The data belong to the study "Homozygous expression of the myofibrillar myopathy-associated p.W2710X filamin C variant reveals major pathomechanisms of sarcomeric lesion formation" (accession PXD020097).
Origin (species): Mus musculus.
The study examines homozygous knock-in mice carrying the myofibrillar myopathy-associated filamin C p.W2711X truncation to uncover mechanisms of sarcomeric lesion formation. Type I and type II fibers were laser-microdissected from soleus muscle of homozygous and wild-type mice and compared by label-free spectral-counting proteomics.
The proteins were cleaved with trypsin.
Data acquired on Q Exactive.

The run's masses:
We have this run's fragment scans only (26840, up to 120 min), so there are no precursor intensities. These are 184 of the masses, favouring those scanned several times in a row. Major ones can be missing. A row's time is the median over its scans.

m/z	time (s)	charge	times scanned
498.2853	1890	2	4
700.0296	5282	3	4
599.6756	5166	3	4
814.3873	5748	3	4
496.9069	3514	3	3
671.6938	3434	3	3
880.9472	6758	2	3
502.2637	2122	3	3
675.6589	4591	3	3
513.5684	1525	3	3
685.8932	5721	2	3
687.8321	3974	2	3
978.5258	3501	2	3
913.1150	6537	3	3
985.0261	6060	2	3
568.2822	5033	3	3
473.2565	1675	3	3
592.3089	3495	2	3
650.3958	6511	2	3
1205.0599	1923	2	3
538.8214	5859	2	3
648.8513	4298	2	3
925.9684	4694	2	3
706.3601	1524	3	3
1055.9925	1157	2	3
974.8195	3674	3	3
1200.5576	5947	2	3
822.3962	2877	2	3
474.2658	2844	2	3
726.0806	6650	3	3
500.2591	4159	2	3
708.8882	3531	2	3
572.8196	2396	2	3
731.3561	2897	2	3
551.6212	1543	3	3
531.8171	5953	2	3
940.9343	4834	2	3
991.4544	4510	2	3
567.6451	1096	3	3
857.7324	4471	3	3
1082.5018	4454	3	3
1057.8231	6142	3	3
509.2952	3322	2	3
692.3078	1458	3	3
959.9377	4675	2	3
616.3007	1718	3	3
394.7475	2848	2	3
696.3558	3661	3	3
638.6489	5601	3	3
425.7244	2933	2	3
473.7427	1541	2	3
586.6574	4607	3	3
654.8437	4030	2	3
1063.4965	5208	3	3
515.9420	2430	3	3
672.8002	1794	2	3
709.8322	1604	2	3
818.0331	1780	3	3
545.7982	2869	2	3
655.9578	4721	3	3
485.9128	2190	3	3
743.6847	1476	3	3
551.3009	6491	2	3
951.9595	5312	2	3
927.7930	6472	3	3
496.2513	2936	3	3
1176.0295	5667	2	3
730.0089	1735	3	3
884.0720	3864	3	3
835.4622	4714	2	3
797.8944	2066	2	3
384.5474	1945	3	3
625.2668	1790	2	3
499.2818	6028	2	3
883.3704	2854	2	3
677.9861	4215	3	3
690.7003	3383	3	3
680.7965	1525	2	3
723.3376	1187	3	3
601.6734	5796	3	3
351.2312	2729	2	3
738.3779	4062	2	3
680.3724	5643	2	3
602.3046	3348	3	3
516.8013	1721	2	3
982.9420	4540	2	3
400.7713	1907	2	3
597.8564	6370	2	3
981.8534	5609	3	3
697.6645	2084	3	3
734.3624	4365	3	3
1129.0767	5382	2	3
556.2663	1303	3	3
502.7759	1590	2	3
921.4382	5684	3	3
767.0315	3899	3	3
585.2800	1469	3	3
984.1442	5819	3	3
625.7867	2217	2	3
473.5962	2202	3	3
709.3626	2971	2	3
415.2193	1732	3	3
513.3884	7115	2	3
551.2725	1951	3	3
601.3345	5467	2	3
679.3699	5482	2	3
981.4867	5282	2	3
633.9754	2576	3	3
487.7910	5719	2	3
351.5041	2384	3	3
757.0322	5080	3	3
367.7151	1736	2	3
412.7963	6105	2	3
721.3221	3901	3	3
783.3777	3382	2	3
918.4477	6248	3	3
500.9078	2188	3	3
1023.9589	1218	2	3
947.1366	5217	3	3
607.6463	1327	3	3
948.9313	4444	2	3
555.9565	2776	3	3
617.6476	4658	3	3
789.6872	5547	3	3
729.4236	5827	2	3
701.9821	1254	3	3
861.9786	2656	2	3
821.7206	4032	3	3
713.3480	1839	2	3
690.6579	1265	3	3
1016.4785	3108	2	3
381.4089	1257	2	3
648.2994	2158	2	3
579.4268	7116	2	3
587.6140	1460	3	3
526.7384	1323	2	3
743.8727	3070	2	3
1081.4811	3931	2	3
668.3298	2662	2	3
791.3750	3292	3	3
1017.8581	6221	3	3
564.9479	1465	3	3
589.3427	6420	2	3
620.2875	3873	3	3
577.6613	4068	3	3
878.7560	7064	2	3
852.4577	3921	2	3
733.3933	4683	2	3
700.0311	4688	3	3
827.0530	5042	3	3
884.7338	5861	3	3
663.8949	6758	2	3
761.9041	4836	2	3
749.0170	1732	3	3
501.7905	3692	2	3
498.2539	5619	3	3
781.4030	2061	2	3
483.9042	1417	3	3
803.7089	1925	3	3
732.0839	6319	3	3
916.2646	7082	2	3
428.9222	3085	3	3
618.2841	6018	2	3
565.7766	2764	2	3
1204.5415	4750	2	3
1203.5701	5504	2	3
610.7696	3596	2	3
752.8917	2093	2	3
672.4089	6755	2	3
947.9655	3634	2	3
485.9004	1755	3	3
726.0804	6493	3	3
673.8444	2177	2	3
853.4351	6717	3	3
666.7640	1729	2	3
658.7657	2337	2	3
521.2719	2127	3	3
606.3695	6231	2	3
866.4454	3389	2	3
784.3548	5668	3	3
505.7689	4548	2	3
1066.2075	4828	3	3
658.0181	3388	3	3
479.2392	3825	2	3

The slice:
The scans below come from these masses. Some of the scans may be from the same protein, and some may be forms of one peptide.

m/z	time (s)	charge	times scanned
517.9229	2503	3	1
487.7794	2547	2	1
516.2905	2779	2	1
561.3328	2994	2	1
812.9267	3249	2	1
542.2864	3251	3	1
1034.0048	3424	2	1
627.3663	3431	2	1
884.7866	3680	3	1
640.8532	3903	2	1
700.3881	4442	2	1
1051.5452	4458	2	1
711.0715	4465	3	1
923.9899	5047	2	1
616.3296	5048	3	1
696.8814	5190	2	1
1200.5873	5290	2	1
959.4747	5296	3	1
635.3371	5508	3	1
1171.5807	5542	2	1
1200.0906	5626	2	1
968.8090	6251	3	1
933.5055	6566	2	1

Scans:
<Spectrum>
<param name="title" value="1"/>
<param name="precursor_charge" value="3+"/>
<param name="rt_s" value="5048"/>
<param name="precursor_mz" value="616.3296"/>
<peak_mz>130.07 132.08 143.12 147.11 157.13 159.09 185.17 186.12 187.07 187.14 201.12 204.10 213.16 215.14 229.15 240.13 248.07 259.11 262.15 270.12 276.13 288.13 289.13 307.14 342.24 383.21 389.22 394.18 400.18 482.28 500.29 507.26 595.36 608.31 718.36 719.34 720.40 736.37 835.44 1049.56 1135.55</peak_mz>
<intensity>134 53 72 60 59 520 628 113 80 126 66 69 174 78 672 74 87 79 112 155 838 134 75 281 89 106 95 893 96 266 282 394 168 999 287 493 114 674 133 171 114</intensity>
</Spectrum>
Fragment matches: y1 +K = 147.11, y2 +C[+57.0215] = 307.14, y3 +S = 394.18, y4 +L = 507.26, y5 +T = 608.31, y6 +Q = 736.37, y7 +V = 835.44, y10 +DAN = 1135.55, b2 +LV = 213.16, b4 +WT = 500.29, y2-18 = 289.13, y6-18 = 718.36, y6-17 = 719.34, b4-18 = 482.28, b5-18 = 595.36, a2 = 185.17, int(DA) = 187.07, int(TL-28) = 187.14, int(LS) = 201.12, int(TL) = 215.14, int(SC[+57.0215]) = 248.07, int(WT-18) = 270.12, int(WT) = 288.13, int(VDAN) = 400.18, immonium W = 159.09
Matches:
* LVWTLVDANVQTLSC[+57.0215]K (confidence 99%)
From: Titin (Ttn, A2ASS6)

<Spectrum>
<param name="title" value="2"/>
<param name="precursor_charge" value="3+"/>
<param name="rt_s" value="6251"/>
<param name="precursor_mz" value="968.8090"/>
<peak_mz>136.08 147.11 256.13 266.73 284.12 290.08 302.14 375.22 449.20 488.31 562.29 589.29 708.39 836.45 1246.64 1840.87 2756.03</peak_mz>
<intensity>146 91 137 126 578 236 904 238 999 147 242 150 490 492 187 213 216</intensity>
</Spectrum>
Fragment matches: y1 +K = 147.11, y3 +VE = 375.22, y4 +I = 488.31, y6 +GY = 708.39, y7 +Q = 836.45, y16 = 1840.87, b3 +[+27.9949]-SSV = 302.14, b4 +F = 449.20, b5 +L = 562.29, b3-18 = 284.12, int(C[+57.0215]E) = 290.08, immonium Y = 136.08
Matches:
* [+27.9949]-SSVFLSWTKPIYDGGC[+57.0215]EIQGYIVEK (confidence 40%)
From: Titin (Ttn, A2ASS6), if the peptide is right

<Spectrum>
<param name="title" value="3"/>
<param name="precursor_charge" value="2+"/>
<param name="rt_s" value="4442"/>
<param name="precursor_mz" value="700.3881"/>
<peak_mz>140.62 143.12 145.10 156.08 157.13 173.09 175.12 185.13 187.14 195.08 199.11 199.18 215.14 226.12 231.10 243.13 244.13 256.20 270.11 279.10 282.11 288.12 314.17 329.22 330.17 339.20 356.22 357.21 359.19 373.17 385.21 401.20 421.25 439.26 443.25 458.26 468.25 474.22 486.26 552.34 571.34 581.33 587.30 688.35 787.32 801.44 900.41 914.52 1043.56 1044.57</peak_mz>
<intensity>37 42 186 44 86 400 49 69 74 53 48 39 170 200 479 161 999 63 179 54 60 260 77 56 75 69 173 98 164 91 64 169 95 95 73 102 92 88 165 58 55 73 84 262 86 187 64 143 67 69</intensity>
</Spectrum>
Fragment matches: y2 +PD = 231.10, y3 +K = 359.19, y4 +D = 474.22, y5 +L = 587.30, y6 +T = 688.35, y7 +I = 801.44, y8 +I = 914.52, y9 +E = 1043.56, b2 +TA = 173.09, b3 +A = 244.13, b4 +I = 357.21, b5 +E = 486.26, b3-18 = 226.12, b4-18 = 339.20, b5-18 = 468.25, b6-18 = 581.33, a2 = 145.10, a4 = 329.22, a5 = 458.26, int(AI-28) = 157.13, int(AI) = 185.13, int(IT-28) = 187.14, int(IT) = 215.14, int(IE) = 243.13, int(AIE) = 314.17, int(TLD) = 330.17, int(IEI) = 356.22, int(AAIE) = 385.21, int(ITLD) = 443.25, y9 iso1 = 1044.57
Matches:
* TAAIEIITLDKPD (confidence 99%)
From: Titin (Ttn, A2ASS6)

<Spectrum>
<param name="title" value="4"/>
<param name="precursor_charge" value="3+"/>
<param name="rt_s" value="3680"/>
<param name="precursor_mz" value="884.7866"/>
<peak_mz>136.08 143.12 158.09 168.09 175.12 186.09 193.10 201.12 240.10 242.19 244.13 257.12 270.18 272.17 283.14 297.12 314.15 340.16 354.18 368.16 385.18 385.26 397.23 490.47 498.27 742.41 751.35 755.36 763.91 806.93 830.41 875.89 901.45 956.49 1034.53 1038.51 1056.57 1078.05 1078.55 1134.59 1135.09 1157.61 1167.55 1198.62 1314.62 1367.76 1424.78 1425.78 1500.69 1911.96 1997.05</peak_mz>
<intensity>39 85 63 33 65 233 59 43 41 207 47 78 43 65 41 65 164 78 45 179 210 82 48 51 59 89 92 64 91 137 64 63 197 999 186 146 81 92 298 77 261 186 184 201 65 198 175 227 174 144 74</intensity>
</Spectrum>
Fragment matches: y1 +R = 175.12, y2 +P = 272.17, y3 +L = 385.26, y6 +EVE = 742.41, y9 +AKD = 1056.57, y10 +T = 1157.61, y12 +PI = 1367.76, y13 +G = 1424.78, y15^2+ +ST = 806.93, y18 +PSD = 1911.96, y18^2+ = 956.49, y19^2+ +K[+27.9949] = 1034.53, y20^2+ +S = 1078.05, y21^2+ +I = 1134.59, y23^2+ +GA = 1198.62, b2 +NA = 186.09, b3 +A = 257.12, b4 +G = 314.15, b5 +A = 385.18, b6 +I = 498.27, b3-17 = 240.10, b4-17 = 297.12, b5-17 = 368.16, a2 = 158.09, int(IS) = 201.12, int(SK[+27.9949]) = 244.13, y13 iso1 = 1425.78
Matches:
* NAAGAISK[+27.9949]PSDSTGPITAKDEVELPR (confidence 90%)
From: Titin (Ttn, A2ASS6)

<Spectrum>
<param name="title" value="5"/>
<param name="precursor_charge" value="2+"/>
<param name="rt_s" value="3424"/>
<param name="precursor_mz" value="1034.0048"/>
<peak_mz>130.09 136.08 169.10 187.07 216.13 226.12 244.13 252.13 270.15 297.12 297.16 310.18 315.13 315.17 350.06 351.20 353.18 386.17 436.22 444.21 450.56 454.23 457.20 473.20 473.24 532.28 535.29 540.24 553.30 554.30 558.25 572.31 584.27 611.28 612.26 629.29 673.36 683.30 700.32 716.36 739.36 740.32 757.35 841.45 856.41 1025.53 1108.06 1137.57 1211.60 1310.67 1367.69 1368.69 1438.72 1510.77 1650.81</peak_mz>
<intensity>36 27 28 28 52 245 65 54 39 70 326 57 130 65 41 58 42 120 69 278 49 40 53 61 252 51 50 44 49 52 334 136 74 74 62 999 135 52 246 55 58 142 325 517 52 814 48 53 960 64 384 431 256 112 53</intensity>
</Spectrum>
Fragment matches: y2 +YK = 310.18, y3 +Y = 473.24, y4 +V = 572.31, y5 +T = 673.36, y7 +PA = 841.45, y9 +PS = 1025.53, y11 +GE = 1211.60, y12 +V = 1310.67, y13 +G = 1367.69, y14 +A = 1438.72, b2 +[+57.0215]-VS = 244.13, b3 +A = 315.17, b4 +E = 444.21, b5 +N = 558.25, b6 +A = 629.29, b7 +A = 700.32, b8 +G = 757.35, b9 +V = 856.41, y1-17 = 130.09, b2-18 = 226.12, b3-18 = 297.16, b5-18 = 540.24, b6-18 = 611.28, b6-17 = 612.26, b7-17 = 683.30, b8-17 = 740.32, a2 = 216.13, int(PA) = 169.10, int(GE) = 187.07, int(PAT-18) = 252.13, int(PAT) = 270.15, int(AEN-18) = 297.12, int(AEN) = 315.13, int(PSPA) = 353.18, int(AENA) = 386.17, int(PSPAT) = 454.23, int(PATVY) = 532.28, int(PSPATV) = 553.30, immonium Y = 136.08, y13 iso1 = 1368.69
Matches:
* [+57.0215]-VSAENAAGVGEPSPATVYYK (confidence 60%)
From: Titin (Ttn, A2ASS6), if the peptide is right

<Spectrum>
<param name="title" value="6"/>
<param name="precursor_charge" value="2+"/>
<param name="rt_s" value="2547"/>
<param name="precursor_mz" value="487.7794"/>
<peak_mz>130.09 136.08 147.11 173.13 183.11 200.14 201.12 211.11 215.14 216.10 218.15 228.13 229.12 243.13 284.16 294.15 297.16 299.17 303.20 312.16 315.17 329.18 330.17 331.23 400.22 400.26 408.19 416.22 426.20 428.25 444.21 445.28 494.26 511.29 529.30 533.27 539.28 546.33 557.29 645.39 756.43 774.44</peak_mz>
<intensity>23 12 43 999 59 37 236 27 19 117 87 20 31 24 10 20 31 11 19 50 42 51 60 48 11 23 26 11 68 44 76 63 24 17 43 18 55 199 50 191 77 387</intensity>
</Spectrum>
Fragment matches: y1 +K = 147.11, y2 +A = 218.15, y3 +I = 331.23, y4 +N = 445.28, y5 +T = 546.33, y6 +V = 645.39, y7 +E = 774.44, b2 +SL = 201.12, b3 +E = 330.17, y1-17 = 130.09, y2-18 = 200.14, y4-17 = 428.25, y5-17 = 529.30, y7-18 = 756.43, b2-18 = 183.11, b3-18 = 312.16, a2 = 173.13, int(EV-18) = 211.11, int(LE-28) = 215.14, int(TN) = 216.10, int(NI) = 228.13, int(EV) = 229.12, int(LE) = 243.13, int(VTN-18) = 297.16, int(NIA) = 299.17, int(VTN) = 315.17, int(TNI) = 329.18, int(TNIA) = 400.22, int(EVTN) = 444.21
Matches:
* SLEVTNIAK (confidence 99%)
From: Titin (Ttn, A2ASS6)

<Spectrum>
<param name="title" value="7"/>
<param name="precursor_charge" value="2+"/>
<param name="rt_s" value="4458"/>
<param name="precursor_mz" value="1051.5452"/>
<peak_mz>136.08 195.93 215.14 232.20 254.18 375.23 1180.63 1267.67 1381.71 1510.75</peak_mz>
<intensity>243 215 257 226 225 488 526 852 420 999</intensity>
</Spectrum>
Fragment matches: y3 +TVR = 375.23, y11 = 1180.63, y12 +S = 1267.67, y13 +N = 1381.71, y14 +E = 1510.75, int(TL) = 215.14, immonium Y = 136.08
Matches:
* YTLTLENSSGTK[+27.9949]SAFVTVR (confidence 35%)
From: Titin (Ttn, A2ASS6), if the peptide is right

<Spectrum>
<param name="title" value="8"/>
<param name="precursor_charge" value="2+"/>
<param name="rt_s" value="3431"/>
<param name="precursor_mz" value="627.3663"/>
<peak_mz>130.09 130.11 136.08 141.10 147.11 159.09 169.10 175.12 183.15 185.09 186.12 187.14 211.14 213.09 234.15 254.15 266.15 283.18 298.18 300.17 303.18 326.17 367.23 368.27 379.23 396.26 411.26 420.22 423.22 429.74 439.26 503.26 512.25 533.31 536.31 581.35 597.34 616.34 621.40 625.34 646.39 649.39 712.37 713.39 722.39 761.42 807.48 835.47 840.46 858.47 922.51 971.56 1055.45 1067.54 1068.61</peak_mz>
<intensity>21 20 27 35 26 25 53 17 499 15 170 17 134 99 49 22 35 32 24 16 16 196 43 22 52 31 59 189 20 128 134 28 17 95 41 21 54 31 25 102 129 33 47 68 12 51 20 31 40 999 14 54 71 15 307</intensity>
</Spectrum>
Fragment matches: y1 +K = 147.11, y2 +S = 234.15, y3 +W = 420.22, y4 +I = 533.31, y5 +I = 646.39, y6 +D = 761.42, y7 +P = 858.47, y7^2+ = 429.74, y8 +I = 971.56, y9 +P = 1068.61, b2 +GK = 186.12, b3 +P = 283.18, b4 +I = 396.26, y1-17 = 130.09, y7-18 = 840.46, b2-17 = 169.10, b3-17 = 266.15, b4-17 = 379.23, a4 = 368.27, int(PI-28) = 183.15, int(PD-28) = 185.09, int(PI) = 211.14, int(PD) = 213.09, int(IW) = 300.17, int(IPD) = 326.17, int(PIPD) = 423.22, int(IPDI) = 439.26, int(PIPDI) = 536.31, int(PDIIW) = 625.34, int(PIPDII) = 649.39, int(PDIIWS) = 712.37, immonium W = 159.09
Matches:
* GKPIPDIIWSK (confidence 99%)
From: Titin (Ttn, A2ASS6)

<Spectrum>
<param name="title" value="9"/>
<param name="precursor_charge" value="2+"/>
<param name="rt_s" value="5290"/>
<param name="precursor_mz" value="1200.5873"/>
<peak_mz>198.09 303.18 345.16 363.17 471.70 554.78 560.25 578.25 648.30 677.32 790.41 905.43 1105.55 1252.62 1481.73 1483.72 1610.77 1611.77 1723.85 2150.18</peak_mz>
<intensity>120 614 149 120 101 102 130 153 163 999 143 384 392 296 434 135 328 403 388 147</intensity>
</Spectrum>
Fragment matches: y2 +QR = 303.18, y5 +TED = 648.30, y8 +SGL = 905.43, y10 +TV = 1105.55, y11 +F = 1252.62, y13 +TQ = 1481.73, y14 +E = 1610.77, y15 +I = 1723.85, b3 +[+57.0215]-ASF = 363.17, b5 +TN = 578.25, b6 +V = 677.32, b7 +I = 790.41, b2-18 = 198.09, b3-18 = 345.16, b5-18 = 560.25, y14 iso1 = 1611.77
Matches:
* [+57.0215]-ASFTNVIETQFTVSGLTEDQR (confidence 75%)
From: Titin (Ttn, A2ASS6), if the peptide is right

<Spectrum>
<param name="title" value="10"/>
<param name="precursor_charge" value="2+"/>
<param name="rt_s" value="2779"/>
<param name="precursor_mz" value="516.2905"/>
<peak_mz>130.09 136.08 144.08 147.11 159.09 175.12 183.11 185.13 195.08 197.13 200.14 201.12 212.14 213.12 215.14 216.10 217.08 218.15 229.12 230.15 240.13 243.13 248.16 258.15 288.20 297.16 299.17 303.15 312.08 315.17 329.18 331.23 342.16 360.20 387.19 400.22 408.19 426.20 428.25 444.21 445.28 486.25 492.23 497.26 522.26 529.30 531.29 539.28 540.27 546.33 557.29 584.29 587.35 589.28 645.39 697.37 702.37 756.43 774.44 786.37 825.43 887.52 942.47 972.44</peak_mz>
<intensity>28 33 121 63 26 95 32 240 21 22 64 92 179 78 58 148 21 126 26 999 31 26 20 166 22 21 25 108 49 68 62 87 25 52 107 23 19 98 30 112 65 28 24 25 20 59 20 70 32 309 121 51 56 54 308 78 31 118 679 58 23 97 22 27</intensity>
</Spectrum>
Against scan 6, this peptide measures about 57.02 Da heavier. The peaks in common include that scan's y1, y2, y3, y4, y5, y6 and y7. Moved by the same mass: scan 6's b2 to 258.15, b3 to 387.19.
Fragment matches: y1 +K = 147.11, y2 +A = 218.15, y3 +I = 331.23, y4 +N = 445.28, y5 +T = 546.33, y6 +V = 645.39, y7 +E = 774.44, y8 +L = 887.52, b2 +[+57.0215]-SL = 258.15, b3 +E = 387.19, b4 +V = 486.25, y1-17 = 130.09, y2-18 = 200.14, y2-17 = 201.12, y4-17 = 428.25, y5-17 = 529.30, y7-18 = 756.43, b2-18 = 240.13, a2 = 230.15, int(IA) = 185.13, int(LE-28) = 215.14, int(TN) = 216.10, int(EV) = 229.12, int(LE) = 243.13, int(VTN-18) = 297.16, int(NIA) = 299.17, int(VTN) = 315.17, int(TNI) = 329.18, int(TNIA) = 400.22, int(EVTN) = 444.21
Matches:
* [+57.0215]-SLEVTNIAK (confidence 85%)
From: Titin (Ttn, A2ASS6)

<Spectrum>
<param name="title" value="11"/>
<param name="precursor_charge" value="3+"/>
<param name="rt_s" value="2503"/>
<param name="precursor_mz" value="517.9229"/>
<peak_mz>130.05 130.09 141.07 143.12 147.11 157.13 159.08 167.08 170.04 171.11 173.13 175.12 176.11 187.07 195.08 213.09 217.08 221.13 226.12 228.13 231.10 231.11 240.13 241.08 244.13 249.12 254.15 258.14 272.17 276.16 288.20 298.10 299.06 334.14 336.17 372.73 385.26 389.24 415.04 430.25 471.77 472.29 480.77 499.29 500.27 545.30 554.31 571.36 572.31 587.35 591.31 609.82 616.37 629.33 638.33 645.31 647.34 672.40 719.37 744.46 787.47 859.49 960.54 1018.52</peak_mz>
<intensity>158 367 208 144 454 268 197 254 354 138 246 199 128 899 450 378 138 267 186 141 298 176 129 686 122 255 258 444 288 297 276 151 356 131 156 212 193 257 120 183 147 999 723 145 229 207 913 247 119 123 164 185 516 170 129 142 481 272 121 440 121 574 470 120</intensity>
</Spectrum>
Fragment matches: y1 +K = 147.11, y2 +E = 276.16, y3 +I = 389.24, y5 +VQ = 616.37, y6 +K = 744.46, y6^2+ = 372.73, y7 +D = 859.49, y7^2+ = 430.25, y8 +T = 960.54, y8^2+ = 480.77, y9^2+ +F = 554.31, y11^2+ +GE = 647.34, y1-17 = 130.09, y2-18 = 258.14, y4-18 = 499.29, y4-17 = 500.27, y8-18^2+ = 471.77, y9-18^2+ = 545.30, y10-18^2+ = 609.82, y11-18^2+ = 638.33, b2-18 = 241.08, b3-18 = 298.10, a2 = 231.10, int(EG-28) = 159.08, int(EG) = 187.07, int(TD) = 217.08, int(FT-28) = 221.13, int(VQ) = 228.13, int(FT-18) = 231.11, int(DK) = 244.13, int(FT) = 249.12, int(GEF) = 334.14
Matches:
* EEGEFTDKVQIEK (confidence 99%)
From: Titin (Ttn, A2ASS6)

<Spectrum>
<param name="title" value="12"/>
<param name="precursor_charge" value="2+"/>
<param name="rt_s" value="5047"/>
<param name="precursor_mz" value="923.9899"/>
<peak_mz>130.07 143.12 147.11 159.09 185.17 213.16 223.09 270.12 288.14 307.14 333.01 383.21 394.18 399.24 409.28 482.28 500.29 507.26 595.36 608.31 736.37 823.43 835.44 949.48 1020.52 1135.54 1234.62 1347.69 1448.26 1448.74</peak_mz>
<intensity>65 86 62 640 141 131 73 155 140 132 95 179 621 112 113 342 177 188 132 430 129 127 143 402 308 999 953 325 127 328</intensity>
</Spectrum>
Same neutral mass as scan 1, in a different charge state and at about the same time. Shared peaks include that scan's y1, y2, y3, y4, y5, y6, y7 and y10.
Fragment matches: y1 +K = 147.11, y2 +C[+57.0215] = 307.14, y3 +S = 394.18, y4 +L = 507.26, y5 +T = 608.31, y6 +Q = 736.37, y7 +V = 835.44, y8 +N = 949.48, y9 +A = 1020.52, y10 +D = 1135.54, y11 +V = 1234.62, y12 +L = 1347.69, y13 +T = 1448.74, b2 +LV = 213.16, b3 +W = 399.24, b4 +T = 500.29, b4-18 = 482.28, b5-18 = 595.36, a2 = 185.17, int(WT-18) = 270.12, int(WT) = 288.14, immonium W = 159.09
Matches:
* LVWTLVDANVQTLSC[+57.0215]K (confidence 99%)
From: Titin (Ttn, A2ASS6)

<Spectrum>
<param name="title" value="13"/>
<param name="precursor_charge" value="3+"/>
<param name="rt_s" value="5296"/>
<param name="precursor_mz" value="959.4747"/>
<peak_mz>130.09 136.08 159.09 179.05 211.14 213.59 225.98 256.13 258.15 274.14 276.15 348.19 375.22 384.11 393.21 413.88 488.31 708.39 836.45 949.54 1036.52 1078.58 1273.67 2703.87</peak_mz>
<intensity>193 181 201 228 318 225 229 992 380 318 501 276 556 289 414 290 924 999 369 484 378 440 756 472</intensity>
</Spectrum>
Fragment matches: y2 +EK = 276.15, y3 +V = 375.22, y4 +I = 488.31, y6 +GY = 708.39, y7 +Q = 836.45, y8 +I = 949.54, y9 +E = 1078.58, b3 +SSV = 274.14, y1-17 = 130.09, y2-18 = 258.15, b3-18 = 256.13, int(PI) = 211.14, int(FLS) = 348.19, immonium Y = 136.08, immonium W = 159.09
Matches:
* SSVFLSWTKPIYDGGC[+57.0215]EIQGYIVEK (confidence 90%)
From: Titin (Ttn, A2ASS6)

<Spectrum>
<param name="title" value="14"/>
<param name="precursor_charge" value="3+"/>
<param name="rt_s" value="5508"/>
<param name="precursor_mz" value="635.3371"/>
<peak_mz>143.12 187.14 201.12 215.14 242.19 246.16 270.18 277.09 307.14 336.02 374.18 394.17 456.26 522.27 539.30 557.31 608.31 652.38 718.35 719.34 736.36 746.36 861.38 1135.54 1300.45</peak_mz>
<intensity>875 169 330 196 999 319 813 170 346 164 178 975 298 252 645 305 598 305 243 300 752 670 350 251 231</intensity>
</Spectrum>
Relative to scan 1, the neutral mass is about 57.02 Da heavier. The peaks in common include scan 1's y2, y3, y5, y6 and y10. Shifted by that mass: that scan's b2 to 270.18, b4 to 557.31.
Fragment matches: y2 +C[+57.0215]K = 307.14, y3 +S = 394.17, y5 +TL = 608.31, y6 +Q = 736.36, y10 = 1135.54, b2 +[+57.0215]-LV = 270.18, b3 +W = 456.26, b4 +T = 557.31, y6-18 = 718.35, y6-17 = 719.34, b4-18 = 539.30, b5-18 = 652.38, a1 = 143.12, a2 = 242.19, int(TL-28) = 187.14, int(LS) = 201.12, int(TL) = 215.14
Matches:
* [+57.0215]-LVWTLVDANVQTLSC[+57.0215]K (confidence 70%)
From: Titin (Ttn, A2ASS6), if the peptide is right

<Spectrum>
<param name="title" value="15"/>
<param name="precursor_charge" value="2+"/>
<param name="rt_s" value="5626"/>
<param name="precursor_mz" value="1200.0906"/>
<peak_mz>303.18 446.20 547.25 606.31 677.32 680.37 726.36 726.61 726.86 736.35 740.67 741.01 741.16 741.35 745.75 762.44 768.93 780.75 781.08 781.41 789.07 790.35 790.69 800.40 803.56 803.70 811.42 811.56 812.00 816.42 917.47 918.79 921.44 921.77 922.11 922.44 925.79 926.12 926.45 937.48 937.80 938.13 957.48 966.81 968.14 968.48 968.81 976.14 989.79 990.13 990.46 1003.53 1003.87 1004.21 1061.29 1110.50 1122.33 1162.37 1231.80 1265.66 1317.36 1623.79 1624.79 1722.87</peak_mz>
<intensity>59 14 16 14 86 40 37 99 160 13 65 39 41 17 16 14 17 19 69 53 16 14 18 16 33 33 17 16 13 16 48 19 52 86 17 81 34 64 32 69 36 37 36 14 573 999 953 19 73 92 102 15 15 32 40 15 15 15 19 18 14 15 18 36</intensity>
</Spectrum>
Fragment matches: y2 +QR = 303.18, y4 +ED = 547.25, y7 +GLV = 816.42, y8 +T = 917.47, y14 = 1623.79, y15 +V = 1722.87, y17^2+ +NV = 968.48, b6 = 677.32, b4-18 = 446.20, y14 iso1 = 1624.79
Matches:
* [+57.0215]-ASFTNVVETEFTVTGLVEDQR (confidence 40%)
From: Titin (Ttn, A2ASS6), if the peptide is right

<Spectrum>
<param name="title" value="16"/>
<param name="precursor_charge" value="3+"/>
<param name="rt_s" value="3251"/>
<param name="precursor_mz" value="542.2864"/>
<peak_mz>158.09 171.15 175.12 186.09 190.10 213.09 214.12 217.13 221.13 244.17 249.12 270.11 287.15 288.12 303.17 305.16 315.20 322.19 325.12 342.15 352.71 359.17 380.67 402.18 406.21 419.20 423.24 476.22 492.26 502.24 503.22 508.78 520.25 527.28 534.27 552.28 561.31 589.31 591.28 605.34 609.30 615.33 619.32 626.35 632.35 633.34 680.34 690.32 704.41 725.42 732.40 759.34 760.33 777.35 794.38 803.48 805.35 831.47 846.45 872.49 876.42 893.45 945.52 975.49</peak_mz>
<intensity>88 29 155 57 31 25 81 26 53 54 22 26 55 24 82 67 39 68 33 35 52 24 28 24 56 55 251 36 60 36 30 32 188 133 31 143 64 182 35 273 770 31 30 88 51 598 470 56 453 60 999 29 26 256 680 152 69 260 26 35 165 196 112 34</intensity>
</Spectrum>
Fragment matches: y1 +R = 175.12, y2 +F = 322.19, y3 +T = 423.24, y4 +E = 552.28, y5 +G = 609.30, y6 +A = 680.34, y7 +N = 794.38, y8 +V = 893.45, b3 +FRD = 419.20, b4 +T = 520.25, b5 +I = 633.34, b6 +V = 732.40, b7 +V = 831.47, b8 +N = 945.52, b9^2+ +A = 508.78, y1-17 = 158.09, y2-17 = 305.16, y3-17 = 406.21, y4-18 = 534.27, y5-18 = 591.28, y7-17 = 777.35, y8-17 = 876.42, y9-17 = 975.49, b2-17 = 287.15, b3-17 = 402.18, b4-18 = 502.24, b4-17 = 503.22, b5-18 = 615.33, a4 = 492.26, a5 = 605.34, a6 = 704.41, a7 = 803.48, int(NA) = 186.09, int(VN) = 214.12, int(TF-28) = 221.13, int(TF) = 249.12, int(GET-18) = 270.11, int(GET) = 288.12
Matches:
* FRDTIVVNAGETFR (confidence 99%)
From: Titin (Ttn, A2ASS6)
Probable co-eluting peptide: NPFVVPDAPK/2 at m/z 542.30, with y2 = 244.17, y3 = 315.20, b3 = 359.17, y5 = 527.28, y6 = 626.35, y7 = 725.42, y8 = 872.49

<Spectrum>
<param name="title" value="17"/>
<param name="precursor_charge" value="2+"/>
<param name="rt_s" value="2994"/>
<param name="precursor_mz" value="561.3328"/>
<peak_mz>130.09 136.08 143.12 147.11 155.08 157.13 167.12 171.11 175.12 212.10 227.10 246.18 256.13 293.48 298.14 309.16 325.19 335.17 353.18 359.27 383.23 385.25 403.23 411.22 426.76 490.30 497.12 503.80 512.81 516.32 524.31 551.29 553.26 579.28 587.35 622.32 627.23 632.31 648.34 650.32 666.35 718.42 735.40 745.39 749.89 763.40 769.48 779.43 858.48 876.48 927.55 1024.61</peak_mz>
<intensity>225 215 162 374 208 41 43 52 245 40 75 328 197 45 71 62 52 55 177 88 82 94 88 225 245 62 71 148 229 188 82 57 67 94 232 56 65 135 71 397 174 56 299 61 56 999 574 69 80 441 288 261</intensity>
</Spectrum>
Fragment matches: y1 +K = 147.11, y2 +V = 246.18, y3 +I = 359.27, y7 = 769.48, y7^2+ = 385.25, y9 +GT = 927.55, y10 +P = 1024.61, y10^2+ = 512.81, b4 = 353.18, b6 +PE = 579.28, b7 +A = 650.32, b8 +I = 763.40, b9 +I = 876.48, y1-17 = 130.09, y8-18^2+ = 426.76, y10-18^2+ = 503.80, b4-18 = 335.17, b7-18 = 632.31, b8-18 = 745.39, b9-18 = 858.48, a2 = 167.12, a4 = 325.19, a6 = 551.29, a7 = 622.32, a8 = 735.40, int(PG) = 155.08, int(PE) = 227.10, int(PGT) = 256.13, int(PEA) = 298.14, int(PEAI) = 411.22, int(PEAII) = 524.31, int(PGTPEA) = 553.26
Matches:
* PPGTPEAIIVK (confidence 99%)
From: Titin (Ttn, A2ASS6)

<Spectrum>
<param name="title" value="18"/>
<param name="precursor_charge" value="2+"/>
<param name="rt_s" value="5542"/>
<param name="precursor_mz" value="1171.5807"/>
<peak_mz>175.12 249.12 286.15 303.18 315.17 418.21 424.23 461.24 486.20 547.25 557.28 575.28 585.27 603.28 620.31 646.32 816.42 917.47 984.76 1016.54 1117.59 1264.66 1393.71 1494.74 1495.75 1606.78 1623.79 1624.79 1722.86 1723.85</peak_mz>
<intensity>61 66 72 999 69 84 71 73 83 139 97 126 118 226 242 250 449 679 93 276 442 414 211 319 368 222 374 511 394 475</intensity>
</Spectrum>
Fragment matches: y1 +R = 175.12, y2 +Q = 303.18, y3 +D = 418.21, y4 +E = 547.25, y5 +V = 646.32, y7 +GL = 816.42, y8 +T = 917.47, y9 +V = 1016.54, y10 +T = 1117.59, y11 +F = 1264.66, y12 +E = 1393.71, y13 +T = 1494.74, y14 +E = 1623.79, y15 +V = 1722.86, b6 = 620.31, y2-17 = 286.15, y14-17 = 1606.78, b6-17 = 603.28, int(FT) = 249.12, int(TNV) = 315.17, y13 iso1 = 1495.75, y14 iso1 = 1624.79
Matches:
* ASFTNVVETEFTVTGLVEDQR (confidence 99%)
From: Titin (Ttn, A2ASS6)

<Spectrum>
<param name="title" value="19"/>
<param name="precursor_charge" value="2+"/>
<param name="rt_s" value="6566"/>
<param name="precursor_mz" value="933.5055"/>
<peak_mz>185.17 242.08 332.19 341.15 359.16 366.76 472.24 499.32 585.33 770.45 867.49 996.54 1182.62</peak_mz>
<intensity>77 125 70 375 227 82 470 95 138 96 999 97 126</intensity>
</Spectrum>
Fragment matches: y4 = 332.19, y8 = 770.45, y9 +P = 867.49, y10 +E = 996.54, y11 +W = 1182.62, b3 +[+57.0215]-DSV = 359.16, b4 +L = 472.24, b5 +L = 585.33, b2-18 = 242.08, b3-18 = 341.15
Matches:
* [+57.0215]-DSVLLVWEPPIIDGGAK (confidence 75%)
From: Titin (Ttn, A2ASS6), if the peptide is right

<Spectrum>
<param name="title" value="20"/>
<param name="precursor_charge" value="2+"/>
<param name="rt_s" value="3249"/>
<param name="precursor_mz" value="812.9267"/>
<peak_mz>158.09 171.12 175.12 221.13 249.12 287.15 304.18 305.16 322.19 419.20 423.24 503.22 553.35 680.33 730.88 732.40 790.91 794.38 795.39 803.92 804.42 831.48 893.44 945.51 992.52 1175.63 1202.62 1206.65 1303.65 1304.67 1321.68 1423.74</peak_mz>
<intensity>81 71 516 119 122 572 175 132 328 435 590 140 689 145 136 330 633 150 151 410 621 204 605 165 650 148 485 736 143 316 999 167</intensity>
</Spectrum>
The same neutral mass as scan 16, in a different charge state and at about the same time. The peaks in common include that scan's b7, b8, y1, y2, y3, y6, y7 and y8.
Fragment matches: y1 +R = 175.12, y2 +F = 322.19, y3 +T = 423.24, y6 +AGE = 680.33, y7 +N = 794.38, y8 +V = 893.44, y9 +V = 992.52, y11 +TI = 1206.65, y12 +D = 1321.68, b2 +FR = 304.18, b3 +D = 419.20, b6 +TIV = 732.40, b7 +V = 831.48, b8 +N = 945.51, b11 +AGE = 1202.62, b12 +T = 1303.65, y1-17 = 158.09, y2-17 = 305.16, y13-17^2+ = 730.88, b2-17 = 287.15, b4-17 = 503.22, prec-18^2+ = 803.92, prec-17^2+ = 804.42, int(TF-28) = 221.13, int(TF) = 249.12
Matches:
* FRDTIVVNAGETFR (confidence 99%)
From: Titin (Ttn, A2ASS6)

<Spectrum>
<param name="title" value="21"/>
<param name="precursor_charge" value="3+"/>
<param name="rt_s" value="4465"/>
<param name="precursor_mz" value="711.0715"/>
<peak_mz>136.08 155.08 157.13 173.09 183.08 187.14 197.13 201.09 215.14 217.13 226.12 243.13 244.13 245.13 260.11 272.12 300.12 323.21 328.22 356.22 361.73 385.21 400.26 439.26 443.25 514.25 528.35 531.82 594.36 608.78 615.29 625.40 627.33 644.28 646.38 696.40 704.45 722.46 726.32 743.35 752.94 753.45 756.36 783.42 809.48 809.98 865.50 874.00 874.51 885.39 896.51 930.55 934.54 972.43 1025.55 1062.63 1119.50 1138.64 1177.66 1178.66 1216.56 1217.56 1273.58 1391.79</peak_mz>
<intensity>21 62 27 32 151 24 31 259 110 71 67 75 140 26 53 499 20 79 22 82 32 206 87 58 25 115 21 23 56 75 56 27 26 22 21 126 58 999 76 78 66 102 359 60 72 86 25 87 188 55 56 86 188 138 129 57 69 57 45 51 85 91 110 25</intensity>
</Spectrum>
Fragment matches: y4 = 400.26, y5 +K = 528.35, y6 +P = 625.40, y7 +P = 722.46, y7^2+ = 361.73, y9 +PD = 934.54, y10 +K = 1062.63, y10^2+ = 531.82, y11 +D = 1177.66, y13 +TL = 1391.79, y13^2+ = 696.40, y14^2+ +I = 752.94, y15^2+ +I = 809.48, y16^2+ +E = 874.00, y17^2+ +I = 930.55, b2 +[+27.9949]-TA = 201.09, b3 +A = 272.12, b4 +I = 385.21, b5 +E = 514.25, b6 +I = 627.33, b2-18 = 183.08, a2 = 173.09, a3 = 244.13, int(GP) = 155.08, int(IT-28) = 187.14, int(PV) = 197.13, int(IT) = 215.14, int(IE) = 243.13, int(PPK) = 323.21, int(IIT) = 328.22, int(IEI) = 356.22, int(ITLD) = 443.25, y14^2+ iso1 = 753.45, y15^2+ iso1 = 809.98, y11 iso1 = 1178.66
Matches:
* [+27.9949]-TAAIEIITLDKPDPPKGPVK (confidence 85%)
From: Titin (Ttn, A2ASS6)

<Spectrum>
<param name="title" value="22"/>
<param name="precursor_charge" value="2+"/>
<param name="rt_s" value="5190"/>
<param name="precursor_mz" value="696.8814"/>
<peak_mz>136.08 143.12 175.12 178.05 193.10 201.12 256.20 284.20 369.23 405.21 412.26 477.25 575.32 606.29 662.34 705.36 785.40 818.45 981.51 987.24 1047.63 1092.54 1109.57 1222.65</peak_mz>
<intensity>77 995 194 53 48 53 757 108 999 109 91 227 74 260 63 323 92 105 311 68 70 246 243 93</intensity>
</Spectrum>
Fragment matches: y4 = 477.25, y5 +E = 606.29, y6 +V = 705.36, y7 +I = 818.45, y8 +Y = 981.51, y9 +Q = 1109.57, y10 +I = 1222.65, b2 +[+57.0215]-II = 284.20, b3 +Q = 412.26, b4 +Y = 575.32, y2-17 = 201.12, y9-17 = 1092.54, a1 = 143.12, a2 = 256.20, int(IQY) = 405.21, immonium Y = 136.08
Matches:
* [+57.0215]-IIQYIVEMQAK (confidence 85%)
From: Titin (Ttn, A2ASS6)

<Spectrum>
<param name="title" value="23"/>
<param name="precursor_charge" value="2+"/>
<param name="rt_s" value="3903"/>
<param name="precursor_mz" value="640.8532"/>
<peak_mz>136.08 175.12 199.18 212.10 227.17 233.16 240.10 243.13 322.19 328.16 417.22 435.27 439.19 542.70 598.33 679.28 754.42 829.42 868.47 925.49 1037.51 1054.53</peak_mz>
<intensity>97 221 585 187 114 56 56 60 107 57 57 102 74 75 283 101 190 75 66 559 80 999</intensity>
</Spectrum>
Fragment matches: y1 +R = 175.12, y2 +F = 322.19, y3 +I = 435.27, y4 +Y = 598.33, y5 +K[+27.9949] = 754.42, y6 +N = 868.47, y7 +G = 925.49, y8 +E = 1054.53, b2 +LL = 227.17, y8-17 = 1037.51, a2 = 199.18, int(LE) = 243.13, int(GNK[+27.9949]) = 328.16, immonium Y = 136.08
Matches:
* LLEGNK[+27.9949]YIFR (confidence 90%)
From: Titin (Ttn, A2ASS6)

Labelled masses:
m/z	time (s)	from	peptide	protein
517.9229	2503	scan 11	EEGEFTDKVQIEK	Ttn
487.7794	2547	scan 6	SLEVTNIAK	Ttn
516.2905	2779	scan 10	[+57.0215]-SLEVTNIAK	Ttn
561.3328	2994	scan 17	PPGTPEAIIVK	Ttn
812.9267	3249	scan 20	FRDTIVVNAGETFR	Ttn
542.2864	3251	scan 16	FRDTIVVNAGETFR	Ttn
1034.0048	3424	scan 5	[+57.0215]-VSAENAAGVGEPSPATVYYK (uncertain)	Ttn, if the peptide is right
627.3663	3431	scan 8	GKPIPDIIWSK	Ttn
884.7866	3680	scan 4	NAAGAISK[+27.9949]PSDSTGPITAKDEVELPR	Ttn
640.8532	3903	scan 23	LLEGNK[+27.9949]YIFR	Ttn
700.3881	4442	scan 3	TAAIEIITLDKPD	Ttn
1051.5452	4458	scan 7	YTLTLENSSGTK[+27.9949]SAFVTVR (only a guess)	Ttn, if the peptide is right
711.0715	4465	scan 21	[+27.9949]-TAAIEIITLDKPDPPKGPVK	Ttn
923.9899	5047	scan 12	LVWTLVDANVQTLSC[+57.0215]K	Ttn
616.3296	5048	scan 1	LVWTLVDANVQTLSC[+57.0215]K	Ttn
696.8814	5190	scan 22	[+57.0215]-IIQYIVEMQAK	Ttn
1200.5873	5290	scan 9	[+57.0215]-ASFTNVIETQFTVSGLTEDQR (uncertain)	Ttn, if the peptide is right
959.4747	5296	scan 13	SSVFLSWTKPIYDGGC[+57.0215]EIQGYIVEK	Ttn
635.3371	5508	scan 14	[+57.0215]-LVWTLVDANVQTLSC[+57.0215]K (uncertain)	Ttn, if the peptide is right
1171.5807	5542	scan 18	ASFTNVVETEFTVTGLVEDQR	Ttn
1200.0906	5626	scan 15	[+57.0215]-ASFTNVVETEFTVTGLVEDQR (only a guess)	Ttn, if the peptide is right
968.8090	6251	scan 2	[+27.9949]-SSVFLSWTKPIYDGGC[+57.0215]EIQGYIVEK (only a guess)	Ttn, if the peptide is right
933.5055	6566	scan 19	[+57.0215]-DSVLLVWEPPIIDGGAK (uncertain)	Ttn, if the peptide is right

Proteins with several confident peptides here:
- Scans 1, 3, 4, 6, 8, 10, 11, 12, 13, 16, 17, 18, 20, 21, 22 and 23: 13 peptides of Titin (Ttn, A2ASS6). These scans cover residues 24471-24486, 24641-24665, 24951-24961, 25101-25120, 25312-25322, 25388-25413, 25420-25433, 25572-25581, 25613-25621, 25850-25862, 26441-26461 and 26522-26532 of its 35213 residues. Scans 2, 5, 7, 9, 14, 15 and 19 may belong here too.